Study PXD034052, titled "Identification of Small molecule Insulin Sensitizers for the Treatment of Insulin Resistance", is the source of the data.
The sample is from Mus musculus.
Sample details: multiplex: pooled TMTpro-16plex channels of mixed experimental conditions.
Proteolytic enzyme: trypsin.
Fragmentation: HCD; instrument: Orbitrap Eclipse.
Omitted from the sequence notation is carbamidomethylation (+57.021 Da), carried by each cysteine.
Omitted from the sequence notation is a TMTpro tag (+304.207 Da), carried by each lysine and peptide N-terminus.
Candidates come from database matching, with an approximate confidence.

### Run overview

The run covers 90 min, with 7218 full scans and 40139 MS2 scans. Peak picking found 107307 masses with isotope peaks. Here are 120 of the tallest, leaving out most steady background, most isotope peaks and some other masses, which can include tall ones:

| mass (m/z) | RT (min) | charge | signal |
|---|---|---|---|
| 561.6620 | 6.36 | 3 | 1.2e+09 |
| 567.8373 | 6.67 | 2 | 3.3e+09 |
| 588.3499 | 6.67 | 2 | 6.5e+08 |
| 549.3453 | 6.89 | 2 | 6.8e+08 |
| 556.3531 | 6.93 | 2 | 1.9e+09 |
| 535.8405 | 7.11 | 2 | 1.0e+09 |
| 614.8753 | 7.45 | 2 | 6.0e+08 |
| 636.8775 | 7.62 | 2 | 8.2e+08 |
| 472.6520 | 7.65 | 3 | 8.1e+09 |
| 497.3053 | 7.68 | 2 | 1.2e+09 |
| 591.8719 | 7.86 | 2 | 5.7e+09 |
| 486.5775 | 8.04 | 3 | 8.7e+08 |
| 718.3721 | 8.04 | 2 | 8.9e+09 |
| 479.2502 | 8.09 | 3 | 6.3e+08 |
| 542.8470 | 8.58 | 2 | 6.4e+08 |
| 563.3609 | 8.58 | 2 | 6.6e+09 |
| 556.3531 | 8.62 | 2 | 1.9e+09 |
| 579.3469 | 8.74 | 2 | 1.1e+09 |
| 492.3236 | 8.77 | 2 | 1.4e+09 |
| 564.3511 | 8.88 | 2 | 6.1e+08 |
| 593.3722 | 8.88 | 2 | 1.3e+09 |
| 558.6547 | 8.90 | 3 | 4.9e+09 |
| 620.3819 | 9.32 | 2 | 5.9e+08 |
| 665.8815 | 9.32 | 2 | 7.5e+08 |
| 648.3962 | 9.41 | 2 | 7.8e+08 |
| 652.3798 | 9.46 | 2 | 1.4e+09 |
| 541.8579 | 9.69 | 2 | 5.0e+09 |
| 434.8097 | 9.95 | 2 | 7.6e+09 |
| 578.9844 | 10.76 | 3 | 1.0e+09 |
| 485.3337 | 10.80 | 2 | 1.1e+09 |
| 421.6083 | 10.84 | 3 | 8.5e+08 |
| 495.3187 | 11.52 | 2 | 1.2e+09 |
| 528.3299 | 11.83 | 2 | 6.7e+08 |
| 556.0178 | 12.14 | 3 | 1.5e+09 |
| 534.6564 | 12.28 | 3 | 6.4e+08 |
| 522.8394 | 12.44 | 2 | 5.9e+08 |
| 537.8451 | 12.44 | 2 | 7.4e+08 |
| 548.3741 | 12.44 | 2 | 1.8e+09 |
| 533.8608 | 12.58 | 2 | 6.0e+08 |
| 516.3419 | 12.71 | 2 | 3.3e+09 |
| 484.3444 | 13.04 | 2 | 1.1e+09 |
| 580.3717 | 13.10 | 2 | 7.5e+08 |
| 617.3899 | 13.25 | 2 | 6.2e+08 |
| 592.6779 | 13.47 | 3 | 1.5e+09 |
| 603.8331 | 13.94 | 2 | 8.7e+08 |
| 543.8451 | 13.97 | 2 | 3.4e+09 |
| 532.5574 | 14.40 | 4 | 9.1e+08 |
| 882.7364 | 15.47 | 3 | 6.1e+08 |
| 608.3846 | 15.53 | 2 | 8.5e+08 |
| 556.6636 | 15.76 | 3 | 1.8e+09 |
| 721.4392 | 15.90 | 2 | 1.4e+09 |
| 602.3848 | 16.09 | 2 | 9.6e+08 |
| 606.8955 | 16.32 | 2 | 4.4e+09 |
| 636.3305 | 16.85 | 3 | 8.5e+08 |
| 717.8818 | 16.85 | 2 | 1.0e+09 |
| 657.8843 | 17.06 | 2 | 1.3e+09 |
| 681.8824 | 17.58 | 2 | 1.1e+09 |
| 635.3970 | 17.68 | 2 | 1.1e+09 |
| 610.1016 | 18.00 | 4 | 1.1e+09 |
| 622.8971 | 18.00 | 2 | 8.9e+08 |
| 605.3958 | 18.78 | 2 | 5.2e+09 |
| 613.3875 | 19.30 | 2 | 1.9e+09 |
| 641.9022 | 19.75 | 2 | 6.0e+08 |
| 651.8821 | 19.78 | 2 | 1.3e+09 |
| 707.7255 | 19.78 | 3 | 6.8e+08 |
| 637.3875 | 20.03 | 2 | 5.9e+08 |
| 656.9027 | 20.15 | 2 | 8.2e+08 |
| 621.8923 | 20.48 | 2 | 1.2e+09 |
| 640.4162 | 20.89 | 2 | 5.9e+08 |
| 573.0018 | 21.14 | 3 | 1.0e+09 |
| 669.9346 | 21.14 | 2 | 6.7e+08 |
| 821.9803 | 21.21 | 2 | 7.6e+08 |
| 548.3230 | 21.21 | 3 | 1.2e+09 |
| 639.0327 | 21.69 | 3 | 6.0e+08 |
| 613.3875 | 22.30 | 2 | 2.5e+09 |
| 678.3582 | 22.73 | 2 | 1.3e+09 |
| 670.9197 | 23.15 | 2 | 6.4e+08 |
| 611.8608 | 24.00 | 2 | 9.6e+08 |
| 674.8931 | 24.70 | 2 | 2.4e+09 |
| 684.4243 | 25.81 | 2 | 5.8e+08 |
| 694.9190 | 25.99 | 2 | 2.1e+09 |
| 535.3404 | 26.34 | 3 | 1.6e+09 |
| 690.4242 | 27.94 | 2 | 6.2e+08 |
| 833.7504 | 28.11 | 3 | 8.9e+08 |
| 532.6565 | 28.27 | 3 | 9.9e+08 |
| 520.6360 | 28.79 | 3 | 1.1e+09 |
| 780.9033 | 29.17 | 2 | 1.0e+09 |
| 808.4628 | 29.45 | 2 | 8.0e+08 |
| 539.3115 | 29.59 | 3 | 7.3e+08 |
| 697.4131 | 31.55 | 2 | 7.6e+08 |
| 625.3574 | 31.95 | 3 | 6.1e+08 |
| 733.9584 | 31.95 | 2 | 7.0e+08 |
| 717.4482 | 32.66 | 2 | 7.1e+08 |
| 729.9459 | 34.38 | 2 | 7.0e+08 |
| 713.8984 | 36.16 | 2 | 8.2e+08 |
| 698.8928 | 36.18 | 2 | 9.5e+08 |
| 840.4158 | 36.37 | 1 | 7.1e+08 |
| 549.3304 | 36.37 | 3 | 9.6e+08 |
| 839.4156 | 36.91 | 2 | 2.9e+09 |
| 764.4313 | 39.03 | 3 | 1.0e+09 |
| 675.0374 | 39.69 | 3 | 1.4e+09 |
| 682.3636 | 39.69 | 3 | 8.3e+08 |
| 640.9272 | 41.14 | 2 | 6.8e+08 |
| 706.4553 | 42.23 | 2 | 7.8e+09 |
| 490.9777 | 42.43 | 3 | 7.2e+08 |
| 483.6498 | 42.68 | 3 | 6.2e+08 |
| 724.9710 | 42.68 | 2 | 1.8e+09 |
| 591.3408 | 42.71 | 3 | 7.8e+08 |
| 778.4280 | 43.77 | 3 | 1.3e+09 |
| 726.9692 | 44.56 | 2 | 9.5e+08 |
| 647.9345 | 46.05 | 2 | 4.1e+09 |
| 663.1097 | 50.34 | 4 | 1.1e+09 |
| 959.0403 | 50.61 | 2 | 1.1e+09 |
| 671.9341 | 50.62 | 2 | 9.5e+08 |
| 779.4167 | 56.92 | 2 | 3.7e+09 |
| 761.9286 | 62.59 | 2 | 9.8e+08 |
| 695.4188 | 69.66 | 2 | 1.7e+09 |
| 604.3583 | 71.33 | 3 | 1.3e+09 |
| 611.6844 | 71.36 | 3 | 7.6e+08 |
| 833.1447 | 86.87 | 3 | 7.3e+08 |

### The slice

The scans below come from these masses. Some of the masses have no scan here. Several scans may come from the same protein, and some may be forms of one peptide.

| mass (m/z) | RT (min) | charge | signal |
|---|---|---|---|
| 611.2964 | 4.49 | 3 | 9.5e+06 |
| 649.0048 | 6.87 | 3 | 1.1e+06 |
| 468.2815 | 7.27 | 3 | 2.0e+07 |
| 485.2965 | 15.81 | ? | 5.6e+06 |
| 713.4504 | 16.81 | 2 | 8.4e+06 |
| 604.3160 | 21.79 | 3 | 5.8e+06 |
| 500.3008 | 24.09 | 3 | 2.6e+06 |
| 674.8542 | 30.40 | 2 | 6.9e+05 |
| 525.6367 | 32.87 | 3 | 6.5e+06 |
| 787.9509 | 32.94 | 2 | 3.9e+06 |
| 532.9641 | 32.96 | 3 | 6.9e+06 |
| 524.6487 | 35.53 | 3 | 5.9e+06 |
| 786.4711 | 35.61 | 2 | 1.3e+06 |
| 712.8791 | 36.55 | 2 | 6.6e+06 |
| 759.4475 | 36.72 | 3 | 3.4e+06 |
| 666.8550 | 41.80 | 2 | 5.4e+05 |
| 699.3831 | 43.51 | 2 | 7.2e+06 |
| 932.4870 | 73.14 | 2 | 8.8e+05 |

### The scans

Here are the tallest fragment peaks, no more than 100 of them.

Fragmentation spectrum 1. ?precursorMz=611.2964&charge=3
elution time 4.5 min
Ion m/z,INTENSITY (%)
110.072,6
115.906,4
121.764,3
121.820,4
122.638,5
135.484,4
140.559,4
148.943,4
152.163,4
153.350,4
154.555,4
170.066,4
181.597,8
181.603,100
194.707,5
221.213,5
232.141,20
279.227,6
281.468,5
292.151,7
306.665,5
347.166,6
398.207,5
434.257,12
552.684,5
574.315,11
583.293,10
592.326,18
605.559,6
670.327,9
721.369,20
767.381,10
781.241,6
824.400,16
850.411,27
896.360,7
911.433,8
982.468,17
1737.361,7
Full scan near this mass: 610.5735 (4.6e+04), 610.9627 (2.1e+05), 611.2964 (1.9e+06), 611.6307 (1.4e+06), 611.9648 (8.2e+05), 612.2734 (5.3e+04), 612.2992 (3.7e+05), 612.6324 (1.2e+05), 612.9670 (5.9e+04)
Match: EGTEEASGPSHVDGR
ID confidence: 99%
Competing matches: none close
Peak assignments:
ion	m/z
immonium H	110.07
y2	232.14
y5++	292.15
y3	347.17
b1	434.26
b3-H2O	574.32
y5	583.29
b3	592.33
y6	670.33
b4	721.37
y7	767.38
y8	824.40
b5	850.41
y9	911.43
y10	982.47

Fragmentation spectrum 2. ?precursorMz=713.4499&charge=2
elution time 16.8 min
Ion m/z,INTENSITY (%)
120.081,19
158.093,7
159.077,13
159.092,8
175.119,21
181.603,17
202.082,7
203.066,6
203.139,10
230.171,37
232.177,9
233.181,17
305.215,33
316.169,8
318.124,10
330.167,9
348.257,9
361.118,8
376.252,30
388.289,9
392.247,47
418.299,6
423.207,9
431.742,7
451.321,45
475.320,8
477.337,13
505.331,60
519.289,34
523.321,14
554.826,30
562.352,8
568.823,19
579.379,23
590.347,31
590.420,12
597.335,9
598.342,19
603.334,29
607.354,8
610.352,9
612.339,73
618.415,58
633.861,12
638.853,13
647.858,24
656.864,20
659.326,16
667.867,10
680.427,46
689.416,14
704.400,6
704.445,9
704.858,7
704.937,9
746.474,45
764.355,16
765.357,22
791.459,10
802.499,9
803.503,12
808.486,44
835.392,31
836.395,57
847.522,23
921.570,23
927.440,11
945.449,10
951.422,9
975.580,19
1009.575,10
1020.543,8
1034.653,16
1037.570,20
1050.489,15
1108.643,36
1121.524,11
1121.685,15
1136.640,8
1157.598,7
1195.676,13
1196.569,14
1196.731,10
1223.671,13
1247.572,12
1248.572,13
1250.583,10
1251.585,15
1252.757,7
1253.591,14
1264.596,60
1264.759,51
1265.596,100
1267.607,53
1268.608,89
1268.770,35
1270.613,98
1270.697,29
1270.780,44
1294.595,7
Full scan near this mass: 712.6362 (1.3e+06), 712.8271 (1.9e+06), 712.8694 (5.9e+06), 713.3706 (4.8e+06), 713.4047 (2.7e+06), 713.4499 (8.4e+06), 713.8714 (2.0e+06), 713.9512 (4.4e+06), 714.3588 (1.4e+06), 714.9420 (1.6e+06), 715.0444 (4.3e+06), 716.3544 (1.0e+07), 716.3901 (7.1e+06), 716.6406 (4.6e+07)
Match: SLIQTQK
ID confidence: 99%
Competing matches: none close
Peak assignments:
ion	m/z
whole tag	305.22
b1	392.25
y1	451.32
a2	477.34
b2	505.33
y2-NH3	562.35
y2	579.38
a3	590.42
b3	618.42
y3	680.43
precursor-H2O++	704.45
precursor-NH3++	704.94
b4	746.47
y4-NH3	791.46
y4	808.49
b5	847.52
y5	921.57
b6	975.58
y6	1034.65

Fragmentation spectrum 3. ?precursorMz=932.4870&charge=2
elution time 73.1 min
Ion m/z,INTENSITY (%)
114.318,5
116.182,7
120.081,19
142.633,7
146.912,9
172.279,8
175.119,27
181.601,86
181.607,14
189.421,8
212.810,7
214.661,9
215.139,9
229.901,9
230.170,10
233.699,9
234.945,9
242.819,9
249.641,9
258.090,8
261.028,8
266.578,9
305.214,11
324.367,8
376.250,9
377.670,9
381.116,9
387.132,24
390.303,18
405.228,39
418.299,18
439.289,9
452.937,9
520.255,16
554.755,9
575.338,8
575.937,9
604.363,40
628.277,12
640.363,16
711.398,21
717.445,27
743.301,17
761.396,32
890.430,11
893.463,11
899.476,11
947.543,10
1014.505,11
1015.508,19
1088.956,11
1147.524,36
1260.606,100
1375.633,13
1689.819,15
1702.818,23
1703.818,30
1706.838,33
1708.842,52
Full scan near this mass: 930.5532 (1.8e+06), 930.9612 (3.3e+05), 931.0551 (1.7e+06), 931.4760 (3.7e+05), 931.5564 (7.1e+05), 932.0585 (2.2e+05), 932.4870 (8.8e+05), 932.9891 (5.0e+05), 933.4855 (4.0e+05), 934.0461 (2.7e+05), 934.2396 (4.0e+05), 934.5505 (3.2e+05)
Match: LADLPCELQDMVR
ID confidence: 99%
Competing matches: none close
Peak assignments:
ion	m/z
y1	175.12
whole tag	305.21
internal PCE	387.13
a1	390.30
y3	405.23
b1	418.30
y4	520.26
b3	604.36
internal PCELQ	628.28
b4	717.45
internal PCELQD	743.30
y6	761.40
y9	1147.52
y10	1260.61
y11	1375.63

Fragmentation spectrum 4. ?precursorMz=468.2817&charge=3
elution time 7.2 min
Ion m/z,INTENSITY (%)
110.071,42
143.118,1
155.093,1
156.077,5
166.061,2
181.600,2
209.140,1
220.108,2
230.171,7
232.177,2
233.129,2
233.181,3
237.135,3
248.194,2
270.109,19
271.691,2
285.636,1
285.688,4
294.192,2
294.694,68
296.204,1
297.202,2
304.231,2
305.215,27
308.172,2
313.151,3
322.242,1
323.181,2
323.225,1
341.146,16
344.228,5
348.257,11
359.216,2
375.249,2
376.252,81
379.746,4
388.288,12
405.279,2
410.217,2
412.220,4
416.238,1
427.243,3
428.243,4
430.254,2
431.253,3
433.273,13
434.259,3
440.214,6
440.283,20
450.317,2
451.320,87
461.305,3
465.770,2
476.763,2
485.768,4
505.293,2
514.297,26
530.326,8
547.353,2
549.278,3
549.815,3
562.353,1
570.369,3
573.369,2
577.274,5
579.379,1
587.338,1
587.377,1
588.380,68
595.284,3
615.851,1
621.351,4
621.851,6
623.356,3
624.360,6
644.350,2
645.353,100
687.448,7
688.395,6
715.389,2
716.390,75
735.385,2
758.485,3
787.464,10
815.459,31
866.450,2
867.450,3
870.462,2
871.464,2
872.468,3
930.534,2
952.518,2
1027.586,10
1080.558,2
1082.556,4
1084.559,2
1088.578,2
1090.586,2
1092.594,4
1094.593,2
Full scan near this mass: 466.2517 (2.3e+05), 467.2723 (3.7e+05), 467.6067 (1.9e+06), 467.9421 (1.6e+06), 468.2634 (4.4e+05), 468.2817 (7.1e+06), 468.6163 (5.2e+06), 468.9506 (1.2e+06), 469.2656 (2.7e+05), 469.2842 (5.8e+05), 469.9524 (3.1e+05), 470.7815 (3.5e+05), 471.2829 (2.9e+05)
Match: APGDAVHK
ID confidence: 99%
Competing matches: none close
Peak assignments:
ion	m/z
immonium H	110.07
internal VH-CO	209.14
internal VH	237.14
internal PGD	270.11
y2++	294.69
whole tag	305.22
internal AVH	308.17
internal PGDA	341.15
y3++	344.23
a1	348.26
b1	376.25
y4++	379.75
internal PGDAV	440.21
y1	451.32
y6++	465.77
b7++	476.76
y7-H2O++	505.29
y7++	514.30
b3	530.33
y2-H2O	570.37
internal PGDAVH	577.27
y2	588.38
b4	645.35
y3	687.45
a5	688.40
b5	716.39
y4	758.49
a6	787.46
b6	815.46
y6	930.53
b7	952.52
y7	1027.59

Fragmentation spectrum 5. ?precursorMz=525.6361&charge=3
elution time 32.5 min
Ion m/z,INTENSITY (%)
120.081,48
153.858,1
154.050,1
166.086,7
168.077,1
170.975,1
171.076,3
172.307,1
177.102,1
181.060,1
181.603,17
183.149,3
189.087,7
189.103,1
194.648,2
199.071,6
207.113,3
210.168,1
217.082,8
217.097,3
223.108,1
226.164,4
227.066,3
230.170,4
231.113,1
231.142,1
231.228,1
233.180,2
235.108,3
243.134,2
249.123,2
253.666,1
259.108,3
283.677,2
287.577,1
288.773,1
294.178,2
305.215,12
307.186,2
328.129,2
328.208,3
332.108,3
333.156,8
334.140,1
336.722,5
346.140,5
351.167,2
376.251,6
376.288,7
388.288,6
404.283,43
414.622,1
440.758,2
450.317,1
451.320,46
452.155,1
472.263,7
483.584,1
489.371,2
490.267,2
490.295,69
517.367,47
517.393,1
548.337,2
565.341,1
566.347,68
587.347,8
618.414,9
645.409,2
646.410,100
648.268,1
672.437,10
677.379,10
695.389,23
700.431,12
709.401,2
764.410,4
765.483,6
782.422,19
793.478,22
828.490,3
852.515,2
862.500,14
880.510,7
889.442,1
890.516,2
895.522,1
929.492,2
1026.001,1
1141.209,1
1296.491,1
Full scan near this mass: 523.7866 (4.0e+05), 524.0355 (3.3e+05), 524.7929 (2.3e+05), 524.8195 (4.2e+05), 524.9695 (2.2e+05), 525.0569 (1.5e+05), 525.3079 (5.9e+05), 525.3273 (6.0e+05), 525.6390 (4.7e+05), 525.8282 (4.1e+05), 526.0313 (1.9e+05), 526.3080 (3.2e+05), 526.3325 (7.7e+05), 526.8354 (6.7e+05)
Match: VIEFSEDK
ID confidence: 99%
Competing matches: none close
Peak assignments:
ion	m/z
immonium F	120.08
internal SE-CO	189.09
internal SE-H2O	199.07
internal FS-CO	207.11
internal SE	217.08
internal FS-H2O	217.10
y1++	226.16
internal FS	235.11
internal IE	243.13
y2++	283.68
whole tag	305.22
internal SED	332.11
a1	376.29
b1	404.28
y1	451.32
a2	489.37
b2	517.37
y2-H2O	548.34
y2	566.35
a3	618.41
b3	646.41
y3-H2O	677.38
y3	695.39
y4-H2O	764.41
a4	765.48
y4	782.42
b4	793.48
a5	852.52
b5-H2O	862.50
b5	880.51
y5	929.49

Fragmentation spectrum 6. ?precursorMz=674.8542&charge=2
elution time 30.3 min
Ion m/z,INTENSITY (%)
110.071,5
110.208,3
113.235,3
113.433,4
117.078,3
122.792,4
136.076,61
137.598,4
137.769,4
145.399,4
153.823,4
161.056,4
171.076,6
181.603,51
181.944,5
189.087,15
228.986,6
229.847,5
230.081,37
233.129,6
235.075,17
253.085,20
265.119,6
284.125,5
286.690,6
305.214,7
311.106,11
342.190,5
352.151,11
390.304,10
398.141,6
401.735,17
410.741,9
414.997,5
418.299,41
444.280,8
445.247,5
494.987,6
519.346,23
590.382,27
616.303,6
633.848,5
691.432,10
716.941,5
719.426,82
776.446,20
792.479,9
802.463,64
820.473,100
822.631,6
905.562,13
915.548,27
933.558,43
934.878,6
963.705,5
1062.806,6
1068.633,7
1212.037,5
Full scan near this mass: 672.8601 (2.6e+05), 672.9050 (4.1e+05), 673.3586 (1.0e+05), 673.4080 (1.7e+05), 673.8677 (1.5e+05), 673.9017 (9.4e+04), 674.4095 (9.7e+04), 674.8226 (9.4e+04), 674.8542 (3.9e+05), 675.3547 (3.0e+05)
Match: ITAETLYM[Oxidation]S
ID confidence: 99%
Competing matches: none close
Peak assignments:
ion	m/z
immonium Y	136.08
y2-CH4SO	189.09
y2-H2O	235.08
y2	253.09
whole tag	305.21
internal YM[Oxidation]	311.11
y3-CH4SO	352.15
a1	390.30
y3-H2O	398.14
b1	418.30
b2	519.35
b3	590.38
a4	691.43
b4	719.43
a5	792.48
b5-H2O	802.46
b5	820.47
a6	905.56
b6-H2O	915.55
b6	933.56

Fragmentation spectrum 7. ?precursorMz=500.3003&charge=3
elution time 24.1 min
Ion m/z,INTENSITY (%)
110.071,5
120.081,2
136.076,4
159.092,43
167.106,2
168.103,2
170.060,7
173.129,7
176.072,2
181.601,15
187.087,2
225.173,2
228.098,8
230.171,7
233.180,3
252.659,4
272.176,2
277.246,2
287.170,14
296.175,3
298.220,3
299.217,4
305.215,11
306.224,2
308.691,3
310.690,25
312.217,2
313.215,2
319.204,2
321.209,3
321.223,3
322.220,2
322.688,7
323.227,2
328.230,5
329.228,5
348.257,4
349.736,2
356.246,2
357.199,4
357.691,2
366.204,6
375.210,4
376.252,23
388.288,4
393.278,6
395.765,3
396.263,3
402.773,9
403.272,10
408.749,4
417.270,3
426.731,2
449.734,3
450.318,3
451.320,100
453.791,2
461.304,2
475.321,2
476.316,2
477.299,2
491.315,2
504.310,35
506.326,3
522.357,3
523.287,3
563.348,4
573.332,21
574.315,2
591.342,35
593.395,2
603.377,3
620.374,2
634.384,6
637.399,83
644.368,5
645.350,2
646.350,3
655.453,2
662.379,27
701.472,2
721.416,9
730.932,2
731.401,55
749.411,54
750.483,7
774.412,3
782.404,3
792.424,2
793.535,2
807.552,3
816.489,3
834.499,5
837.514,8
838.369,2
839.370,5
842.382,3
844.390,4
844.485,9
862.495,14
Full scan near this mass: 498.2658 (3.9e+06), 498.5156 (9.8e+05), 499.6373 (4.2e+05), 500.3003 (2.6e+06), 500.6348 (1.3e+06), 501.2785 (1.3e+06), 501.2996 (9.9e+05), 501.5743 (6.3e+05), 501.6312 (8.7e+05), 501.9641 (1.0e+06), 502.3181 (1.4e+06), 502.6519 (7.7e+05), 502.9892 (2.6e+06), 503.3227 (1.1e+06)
Match: AQSASLWK
ID confidence: 99%
Competing matches: none close
Peak assignments:
ion	m/z
immonium W	159.09
whole tag	305.22
y2-NH3++	310.69
y2++	319.20
a1	348.26
b1	376.25
y1	451.32
a2	476.32
b2	504.31
a3	563.35
b3-H2O	573.33
b3-NH3	574.32
b3	591.34
y2-NH3	620.37
a4	634.38
y2	637.40
b4-H2O	644.37
b4-NH3	645.35
b4	662.38
a5	721.42
b5-H2O	731.40
b5	749.41
y3	750.48
a6	834.50
y4	837.51
b6-H2O	844.49
b6	862.50

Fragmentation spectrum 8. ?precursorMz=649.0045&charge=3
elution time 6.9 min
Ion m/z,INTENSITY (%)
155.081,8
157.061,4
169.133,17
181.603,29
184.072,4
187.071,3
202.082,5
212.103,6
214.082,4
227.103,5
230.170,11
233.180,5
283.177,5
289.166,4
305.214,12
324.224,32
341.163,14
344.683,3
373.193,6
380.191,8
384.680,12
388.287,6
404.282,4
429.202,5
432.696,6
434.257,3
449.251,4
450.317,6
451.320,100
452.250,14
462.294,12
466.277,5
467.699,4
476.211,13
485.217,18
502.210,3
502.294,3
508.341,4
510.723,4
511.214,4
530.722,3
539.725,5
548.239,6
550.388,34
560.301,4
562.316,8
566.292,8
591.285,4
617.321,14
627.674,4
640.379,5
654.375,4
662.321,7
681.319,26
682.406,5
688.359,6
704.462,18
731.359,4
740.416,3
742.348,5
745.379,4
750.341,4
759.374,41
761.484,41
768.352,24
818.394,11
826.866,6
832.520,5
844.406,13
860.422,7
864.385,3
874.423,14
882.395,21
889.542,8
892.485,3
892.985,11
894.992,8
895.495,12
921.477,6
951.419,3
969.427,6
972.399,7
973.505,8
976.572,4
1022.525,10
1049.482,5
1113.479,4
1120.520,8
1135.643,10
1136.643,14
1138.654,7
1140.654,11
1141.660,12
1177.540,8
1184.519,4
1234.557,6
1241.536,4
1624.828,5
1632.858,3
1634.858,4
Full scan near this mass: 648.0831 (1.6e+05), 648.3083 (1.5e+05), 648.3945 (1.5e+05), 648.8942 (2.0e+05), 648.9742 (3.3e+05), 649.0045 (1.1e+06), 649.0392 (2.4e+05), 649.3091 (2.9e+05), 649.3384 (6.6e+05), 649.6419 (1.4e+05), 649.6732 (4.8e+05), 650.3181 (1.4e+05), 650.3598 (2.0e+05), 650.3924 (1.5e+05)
Match: M[Oxidation]NDSNSSGAGGPVK
ID confidence: 99%
Competing matches: none close
Peak assignments:
ion	m/z
internal GGP	212.10
whole tag	305.21
y3++	324.22
y1	451.32
b1	452.25
b2-CH4SO	502.29
y2	550.39
b2	566.29
b3-CH4SO	617.32
precursor-CH4SO+++	627.67
b3	681.32
y4	704.46
b4-H2O	750.34
y5	761.48
b4	768.35
b5-CH4SO	818.39
y6	832.52
b5-H2O	864.39
b5	882.40
y7	889.54
b6-H2O	951.42
b6	969.43
y8	976.57
b8-CH4SO	1049.48
b8	1113.48
b9-CH4SO	1120.52
b10-CH4SO	1177.54
b9	1184.52
b11-CH4SO	1234.56
b10	1241.54

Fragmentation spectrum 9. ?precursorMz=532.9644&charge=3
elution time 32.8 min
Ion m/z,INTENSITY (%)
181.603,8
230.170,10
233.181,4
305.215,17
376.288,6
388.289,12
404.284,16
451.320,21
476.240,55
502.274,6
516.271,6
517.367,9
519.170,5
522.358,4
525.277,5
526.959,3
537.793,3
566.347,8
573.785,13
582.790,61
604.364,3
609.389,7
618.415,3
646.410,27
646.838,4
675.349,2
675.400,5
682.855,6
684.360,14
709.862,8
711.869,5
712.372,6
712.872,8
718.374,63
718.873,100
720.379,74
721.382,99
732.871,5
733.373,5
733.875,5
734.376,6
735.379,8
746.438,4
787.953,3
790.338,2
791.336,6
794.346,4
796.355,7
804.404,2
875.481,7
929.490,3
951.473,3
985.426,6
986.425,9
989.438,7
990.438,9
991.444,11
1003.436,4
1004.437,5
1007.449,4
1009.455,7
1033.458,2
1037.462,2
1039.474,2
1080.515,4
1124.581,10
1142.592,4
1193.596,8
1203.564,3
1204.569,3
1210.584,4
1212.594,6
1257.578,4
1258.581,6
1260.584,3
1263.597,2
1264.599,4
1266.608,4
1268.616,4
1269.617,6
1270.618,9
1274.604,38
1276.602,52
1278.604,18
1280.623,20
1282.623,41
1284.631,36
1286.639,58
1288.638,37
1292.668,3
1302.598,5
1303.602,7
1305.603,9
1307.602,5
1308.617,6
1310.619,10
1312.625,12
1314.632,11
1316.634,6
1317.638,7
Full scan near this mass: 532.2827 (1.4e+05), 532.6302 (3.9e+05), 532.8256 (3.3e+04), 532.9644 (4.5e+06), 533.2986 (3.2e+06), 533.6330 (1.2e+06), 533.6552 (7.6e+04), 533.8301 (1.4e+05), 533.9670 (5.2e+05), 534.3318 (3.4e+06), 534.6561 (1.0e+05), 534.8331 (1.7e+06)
Match: VIEFSEDK + a sodium ion in place of a proton (+21.982 Da) (site open)
ID confidence: 40%
Competing matches: none close
Peak assignments:
ion	m/z
whole tag	305.22
a1	376.29
b1	404.28
y1	451.32
y5++	476.24
b2	517.37
precursor-H2O+++	526.96
y2	566.35
a3	618.42
b3	646.41
y4	804.40
y5	951.47
y6	1080.52
y7	1193.60

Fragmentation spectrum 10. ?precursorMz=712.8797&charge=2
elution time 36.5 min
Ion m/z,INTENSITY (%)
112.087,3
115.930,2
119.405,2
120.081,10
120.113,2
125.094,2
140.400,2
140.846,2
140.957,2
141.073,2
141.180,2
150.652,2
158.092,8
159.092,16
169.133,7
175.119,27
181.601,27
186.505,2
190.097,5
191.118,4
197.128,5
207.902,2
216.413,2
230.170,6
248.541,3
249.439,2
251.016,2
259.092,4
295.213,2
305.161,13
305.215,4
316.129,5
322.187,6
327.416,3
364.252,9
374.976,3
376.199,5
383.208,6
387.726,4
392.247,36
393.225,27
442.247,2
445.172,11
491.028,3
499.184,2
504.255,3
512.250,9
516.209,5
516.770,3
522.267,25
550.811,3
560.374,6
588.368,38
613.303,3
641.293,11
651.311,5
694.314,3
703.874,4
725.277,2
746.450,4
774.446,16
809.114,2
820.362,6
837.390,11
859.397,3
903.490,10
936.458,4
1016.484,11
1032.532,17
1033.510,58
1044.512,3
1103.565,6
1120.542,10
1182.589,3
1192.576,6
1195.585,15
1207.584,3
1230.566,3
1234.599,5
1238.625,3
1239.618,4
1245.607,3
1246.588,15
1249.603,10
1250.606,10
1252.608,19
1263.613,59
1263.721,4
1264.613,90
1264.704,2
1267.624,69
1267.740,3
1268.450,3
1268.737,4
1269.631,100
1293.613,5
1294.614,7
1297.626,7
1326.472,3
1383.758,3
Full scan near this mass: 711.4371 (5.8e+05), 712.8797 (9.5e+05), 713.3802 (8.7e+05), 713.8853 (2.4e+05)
Match: SPVWEEAFR
ID confidence: 99%
Competing matches: none close
Peak assignments:
ion	m/z
immonium R-NH3	112.09
immonium F	120.08
y1-NH3	158.09
immonium W	159.09
y1	175.12
y2-NH3	305.16
whole tag	305.22
y2	322.19
a1	364.25
y3-NH3	376.20
internal PVW	383.21
b1	392.25
y3	393.23
internal WEE	445.17
y4-H2O	504.26
internal PVWE	512.25
internal WEEA	516.21
y4	522.27
a3	560.37
b3	588.37
internal PVWEE	641.29
y5	651.31
precursor-H2O++	703.87
a4	746.45
b4	774.45
y6-NH3	820.36
y6	837.39
b5	903.49
y7	936.46
y8-NH3	1016.48
b6	1032.53
y8	1033.51
b7	1103.57

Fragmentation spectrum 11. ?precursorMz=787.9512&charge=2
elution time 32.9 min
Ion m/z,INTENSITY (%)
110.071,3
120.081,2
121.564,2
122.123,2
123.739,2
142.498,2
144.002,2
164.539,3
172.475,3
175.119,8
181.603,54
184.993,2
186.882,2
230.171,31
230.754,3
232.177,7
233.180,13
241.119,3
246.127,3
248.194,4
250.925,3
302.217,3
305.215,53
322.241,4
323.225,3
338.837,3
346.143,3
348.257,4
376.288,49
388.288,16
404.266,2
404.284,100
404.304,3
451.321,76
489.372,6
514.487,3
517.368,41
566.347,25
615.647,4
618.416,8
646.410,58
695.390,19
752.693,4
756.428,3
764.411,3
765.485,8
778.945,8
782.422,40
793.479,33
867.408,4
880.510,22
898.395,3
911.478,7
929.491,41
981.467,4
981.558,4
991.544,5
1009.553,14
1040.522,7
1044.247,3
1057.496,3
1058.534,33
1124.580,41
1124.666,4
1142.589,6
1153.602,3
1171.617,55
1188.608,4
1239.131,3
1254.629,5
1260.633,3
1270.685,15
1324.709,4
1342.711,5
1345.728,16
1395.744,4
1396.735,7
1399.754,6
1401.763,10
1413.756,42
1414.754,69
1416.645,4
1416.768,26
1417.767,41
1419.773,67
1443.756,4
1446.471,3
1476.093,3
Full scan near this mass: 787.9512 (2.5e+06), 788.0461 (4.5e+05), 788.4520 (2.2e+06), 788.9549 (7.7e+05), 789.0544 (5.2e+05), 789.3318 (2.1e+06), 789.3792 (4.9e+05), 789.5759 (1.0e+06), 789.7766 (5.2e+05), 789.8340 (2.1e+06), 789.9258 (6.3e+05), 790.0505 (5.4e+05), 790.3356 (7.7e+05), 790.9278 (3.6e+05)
Same neutral mass as scan 5, at another charge and at about the same time. Shared peaks include that scan's b3, b4, b5, y1, y2, y3, y4 and y5.
Match: VIEFSEDK
ID confidence: 99%
Competing matches: none close
Peak assignments:
ion	m/z
immonium F	120.08
whole tag	305.22
a1	376.29
b1	404.28
y1	451.32
a2	489.37
b2	517.37
y2	566.35
a3	618.42
b3	646.41
y3	695.39
y4-H2O	764.41
a4	765.49
precursor-H2O++	778.95
y4	782.42
b4	793.48
b5	880.51
y5-H2O	911.48
y5	929.49
a6	981.56
b6-H2O	991.54
b6	1009.55
y6-H2O	1040.52
y6	1058.53
b7	1124.58
y7-H2O	1153.60
y7	1171.62

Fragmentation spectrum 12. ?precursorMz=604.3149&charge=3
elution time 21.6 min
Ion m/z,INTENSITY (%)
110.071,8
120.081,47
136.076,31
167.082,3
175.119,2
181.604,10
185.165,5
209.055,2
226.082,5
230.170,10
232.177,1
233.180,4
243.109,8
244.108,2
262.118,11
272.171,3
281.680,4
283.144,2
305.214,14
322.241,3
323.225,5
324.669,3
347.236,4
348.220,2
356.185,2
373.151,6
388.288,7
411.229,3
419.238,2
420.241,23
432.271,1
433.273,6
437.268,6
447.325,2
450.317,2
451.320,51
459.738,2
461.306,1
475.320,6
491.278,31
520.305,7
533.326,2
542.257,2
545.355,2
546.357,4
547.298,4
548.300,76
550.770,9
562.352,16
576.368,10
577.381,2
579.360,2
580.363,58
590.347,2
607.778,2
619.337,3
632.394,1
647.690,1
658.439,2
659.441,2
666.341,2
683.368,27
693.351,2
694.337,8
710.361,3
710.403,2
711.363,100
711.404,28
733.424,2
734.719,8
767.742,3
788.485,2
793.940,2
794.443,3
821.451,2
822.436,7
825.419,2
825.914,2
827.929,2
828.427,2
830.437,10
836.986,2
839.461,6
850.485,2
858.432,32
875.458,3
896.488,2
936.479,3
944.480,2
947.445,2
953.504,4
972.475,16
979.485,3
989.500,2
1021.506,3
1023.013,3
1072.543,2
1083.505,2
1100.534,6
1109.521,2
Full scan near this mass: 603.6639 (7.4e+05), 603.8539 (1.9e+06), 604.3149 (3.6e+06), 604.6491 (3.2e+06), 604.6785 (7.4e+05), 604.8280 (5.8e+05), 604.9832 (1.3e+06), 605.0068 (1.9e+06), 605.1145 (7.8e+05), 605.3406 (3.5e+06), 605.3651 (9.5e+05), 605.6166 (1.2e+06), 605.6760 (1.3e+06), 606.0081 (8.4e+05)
Match: DQYFNQMEK
ID confidence: 99%
Competing matches: none close
Peak assignments:
ion	m/z
immonium F	120.08
immonium Y	136.08
internal NQ	243.11
internal FN	262.12
y2-H2O++	281.68
whole tag	305.21
y4-H2O++	411.23
b1	420.24
y1	451.32
a2	520.31
b2	548.30
y2-H2O	562.35
y2	580.36
a3	683.37
b3-H2O	693.35
b3-NH3	694.34
b3	711.36
y3	711.40
y4-H2O	821.45
y4-NH3	822.44
a4	830.44
y4	839.46
b4	858.43
y5-NH3	936.48
a5	944.48
y5	953.50
b5	972.48
a6	1072.54
b6-NH3	1083.51
b6	1100.53

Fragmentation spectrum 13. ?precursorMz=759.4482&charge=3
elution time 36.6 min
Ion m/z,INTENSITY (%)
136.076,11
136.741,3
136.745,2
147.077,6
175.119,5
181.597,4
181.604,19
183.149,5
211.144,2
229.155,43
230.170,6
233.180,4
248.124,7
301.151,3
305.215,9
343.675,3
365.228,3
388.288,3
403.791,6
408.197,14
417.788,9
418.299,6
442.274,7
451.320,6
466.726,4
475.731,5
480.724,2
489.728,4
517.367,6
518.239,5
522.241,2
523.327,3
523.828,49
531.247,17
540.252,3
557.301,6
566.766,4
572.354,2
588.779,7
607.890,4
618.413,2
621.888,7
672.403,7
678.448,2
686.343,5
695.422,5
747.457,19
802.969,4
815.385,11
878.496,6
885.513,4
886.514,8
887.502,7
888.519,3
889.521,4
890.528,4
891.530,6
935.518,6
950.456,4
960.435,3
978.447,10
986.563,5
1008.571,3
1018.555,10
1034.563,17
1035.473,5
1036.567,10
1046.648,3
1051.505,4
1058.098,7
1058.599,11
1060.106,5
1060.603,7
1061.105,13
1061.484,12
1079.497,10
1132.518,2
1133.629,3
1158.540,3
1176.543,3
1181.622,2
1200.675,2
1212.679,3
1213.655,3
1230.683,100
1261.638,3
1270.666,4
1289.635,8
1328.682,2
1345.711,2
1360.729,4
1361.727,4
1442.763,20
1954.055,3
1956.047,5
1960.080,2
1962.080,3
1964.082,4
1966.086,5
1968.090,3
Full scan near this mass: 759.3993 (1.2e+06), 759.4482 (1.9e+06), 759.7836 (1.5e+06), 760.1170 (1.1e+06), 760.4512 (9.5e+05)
Match: PKPDPVFQSPSTVLR
ID confidence: 99%
Competing matches: none close
Peak assignments:
ion	m/z
y1	175.12
whole tag	305.22
b2++	417.79
b4++	523.83
b5++	572.35
b6++	621.89
y6	672.40
b7++	695.42
b9++	802.97
y8	887.50
b13-NH3++	986.56
y9	1034.56
b4	1046.65
y10	1133.63
y11-H2O	1212.68
y11-NH3	1213.66
y11	1230.68
y12-NH3	1328.68
y12	1345.71
y13	1442.76

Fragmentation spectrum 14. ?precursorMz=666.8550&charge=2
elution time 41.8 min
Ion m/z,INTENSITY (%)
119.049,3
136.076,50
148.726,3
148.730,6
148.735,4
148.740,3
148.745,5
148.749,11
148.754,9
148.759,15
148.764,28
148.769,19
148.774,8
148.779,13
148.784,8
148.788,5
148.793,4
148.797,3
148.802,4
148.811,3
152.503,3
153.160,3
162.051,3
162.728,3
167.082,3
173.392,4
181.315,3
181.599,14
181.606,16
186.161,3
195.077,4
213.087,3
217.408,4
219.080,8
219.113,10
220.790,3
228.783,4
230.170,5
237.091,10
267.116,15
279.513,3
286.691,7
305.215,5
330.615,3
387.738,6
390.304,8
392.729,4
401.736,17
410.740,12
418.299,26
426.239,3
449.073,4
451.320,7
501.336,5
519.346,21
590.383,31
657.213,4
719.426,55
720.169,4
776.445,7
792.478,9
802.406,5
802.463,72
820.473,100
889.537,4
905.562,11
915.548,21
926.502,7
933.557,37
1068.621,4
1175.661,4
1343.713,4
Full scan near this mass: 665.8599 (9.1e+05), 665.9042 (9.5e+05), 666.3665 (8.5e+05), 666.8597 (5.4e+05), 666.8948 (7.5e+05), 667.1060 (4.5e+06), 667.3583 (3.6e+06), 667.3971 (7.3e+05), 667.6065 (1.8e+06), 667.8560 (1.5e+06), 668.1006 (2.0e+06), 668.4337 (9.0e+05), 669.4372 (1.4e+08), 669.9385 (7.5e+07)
Against scan 6, this peptide measures about 16.00 Da lighter. Recurring here: that scan's b1, b2, b3, b4, b5 and b6. Moved by the same mass: scan 6's y2 to 237.09.
Match: ITAETLYMS
ID confidence: 99%
Competing matches: none close
Peak assignments:
ion	m/z
immonium Y	136.08
y2-H2O	219.08
y2	237.09
whole tag	305.22
a1	390.30
b1	418.30
b2-H2O	501.34
b2	519.35
b3	590.38
b4	719.43
a5	792.48
b5-H2O	802.46
b5	820.47
a6	905.56
b6-H2O	915.55
b6	933.56

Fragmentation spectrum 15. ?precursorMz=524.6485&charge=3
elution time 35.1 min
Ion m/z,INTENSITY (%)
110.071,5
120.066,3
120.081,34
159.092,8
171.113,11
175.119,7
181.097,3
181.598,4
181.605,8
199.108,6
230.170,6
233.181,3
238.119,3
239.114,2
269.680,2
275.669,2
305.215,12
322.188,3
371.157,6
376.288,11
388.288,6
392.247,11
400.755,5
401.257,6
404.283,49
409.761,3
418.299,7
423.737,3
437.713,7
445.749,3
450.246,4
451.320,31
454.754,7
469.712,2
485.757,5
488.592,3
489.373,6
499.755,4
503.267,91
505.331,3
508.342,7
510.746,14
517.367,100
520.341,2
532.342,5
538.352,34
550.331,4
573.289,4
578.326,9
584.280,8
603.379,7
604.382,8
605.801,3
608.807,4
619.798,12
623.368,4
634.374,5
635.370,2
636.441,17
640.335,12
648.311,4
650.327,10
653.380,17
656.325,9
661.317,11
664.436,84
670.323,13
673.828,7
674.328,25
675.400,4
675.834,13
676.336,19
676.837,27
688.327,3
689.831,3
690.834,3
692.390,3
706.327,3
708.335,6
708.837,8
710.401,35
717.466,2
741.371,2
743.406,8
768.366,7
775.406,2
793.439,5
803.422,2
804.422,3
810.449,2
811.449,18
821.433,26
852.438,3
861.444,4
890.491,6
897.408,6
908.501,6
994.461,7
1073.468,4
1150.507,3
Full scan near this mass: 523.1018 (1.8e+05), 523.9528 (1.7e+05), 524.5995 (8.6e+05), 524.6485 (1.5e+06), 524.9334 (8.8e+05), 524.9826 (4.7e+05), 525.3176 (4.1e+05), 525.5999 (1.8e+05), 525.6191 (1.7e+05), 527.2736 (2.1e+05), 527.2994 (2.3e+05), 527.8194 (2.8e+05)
Match: VIFPTGDSK
ID confidence: 99%
Competing matches: none close
Peak assignments:
ion	m/z
immonium F	120.08
internal PT-CO	171.11
internal PT-H2O	181.10
internal PT	199.11
y2++	269.68
whole tag	305.22
internal PTGD	371.16
a1	376.29
b1	404.28
y6-H2O++	445.75
y1	451.32
y6++	454.75
a2	489.37
b2	517.37
y2-H2O	520.34
y2	538.35
y3-H2O	635.37
a3	636.44
y3	653.38
b3	664.44
y4-H2O	692.39
y4	710.40
y5-H2O	793.44
y5	811.45
y6-H2O	890.49
y6	908.50

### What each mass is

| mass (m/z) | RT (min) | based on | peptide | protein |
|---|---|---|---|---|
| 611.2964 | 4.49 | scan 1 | EGTEEASGPSHVDGR | Tjap1 |
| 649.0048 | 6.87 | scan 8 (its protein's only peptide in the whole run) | M[Oxidation]NDSNSSGAGGPVK | Rab8b (rests on one peptide) |
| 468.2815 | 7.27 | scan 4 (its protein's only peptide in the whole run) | APGDAVHK | Smad4 (rests on one peptide) |
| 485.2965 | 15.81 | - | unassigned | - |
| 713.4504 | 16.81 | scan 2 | SLIQTQK | Esyt1 |
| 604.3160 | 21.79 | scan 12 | DQYFNQMEK | Eif4g3 (or a close relative) |
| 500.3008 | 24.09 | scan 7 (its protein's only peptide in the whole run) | AQSASLWK | Ints9 (rests on one peptide) |
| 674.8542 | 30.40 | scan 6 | ITAETLYM[Oxidation]S | Esyt1 |
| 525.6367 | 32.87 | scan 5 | VIEFSEDK | Tjap1 |
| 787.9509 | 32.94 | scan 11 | VIEFSEDK | Tjap1 |
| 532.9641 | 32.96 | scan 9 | VIEFSEDK with a sodium ion in place of a proton (+21.982 Da) (unlocalised) (only a guess) | Tjap1, if the peptide is right |
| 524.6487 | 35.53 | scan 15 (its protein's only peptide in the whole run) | VIFPTGDSK | Polr2a (rests on one peptide) |
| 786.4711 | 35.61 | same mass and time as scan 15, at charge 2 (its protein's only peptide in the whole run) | VIFPTGDSK | Polr2a (rests on one peptide) |
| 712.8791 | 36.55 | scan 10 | SPVWEEAFR | Esyt1 |
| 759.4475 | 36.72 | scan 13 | PKPDPVFQSPSTVLR | Eif4g3 |
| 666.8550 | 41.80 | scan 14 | ITAETLYMS | Esyt1 |
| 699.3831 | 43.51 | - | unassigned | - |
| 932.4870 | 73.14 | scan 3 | LADLPCELQDMVR | Tjap1 |

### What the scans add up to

- Scans 1, 3, 5 and 11: 3 peptides of Tight junction-associated protein 1 (Tjap1, Q9DCD5). These scans cover residues 191-203, 326-333 and 496-510 of its 549 residues. Scan 9 may belong here too.
- Scans 2, 6, 10 and 14: 3 peptides of Extended synaptotagmin-1 (Esyt1, Q3U7R1). These scans cover residues 105-113, 512-520 and 772-778 of its 1092 residues.
- Scans 12 and 13: 2 peptides of Eukaryotic translation initiation factor 4 gamma 3 (Eif4g3, Q80XI3). These scans cover residues 222-236 and 945-953 of its 1579 residues. 1 of the peptides could also come from a close relative.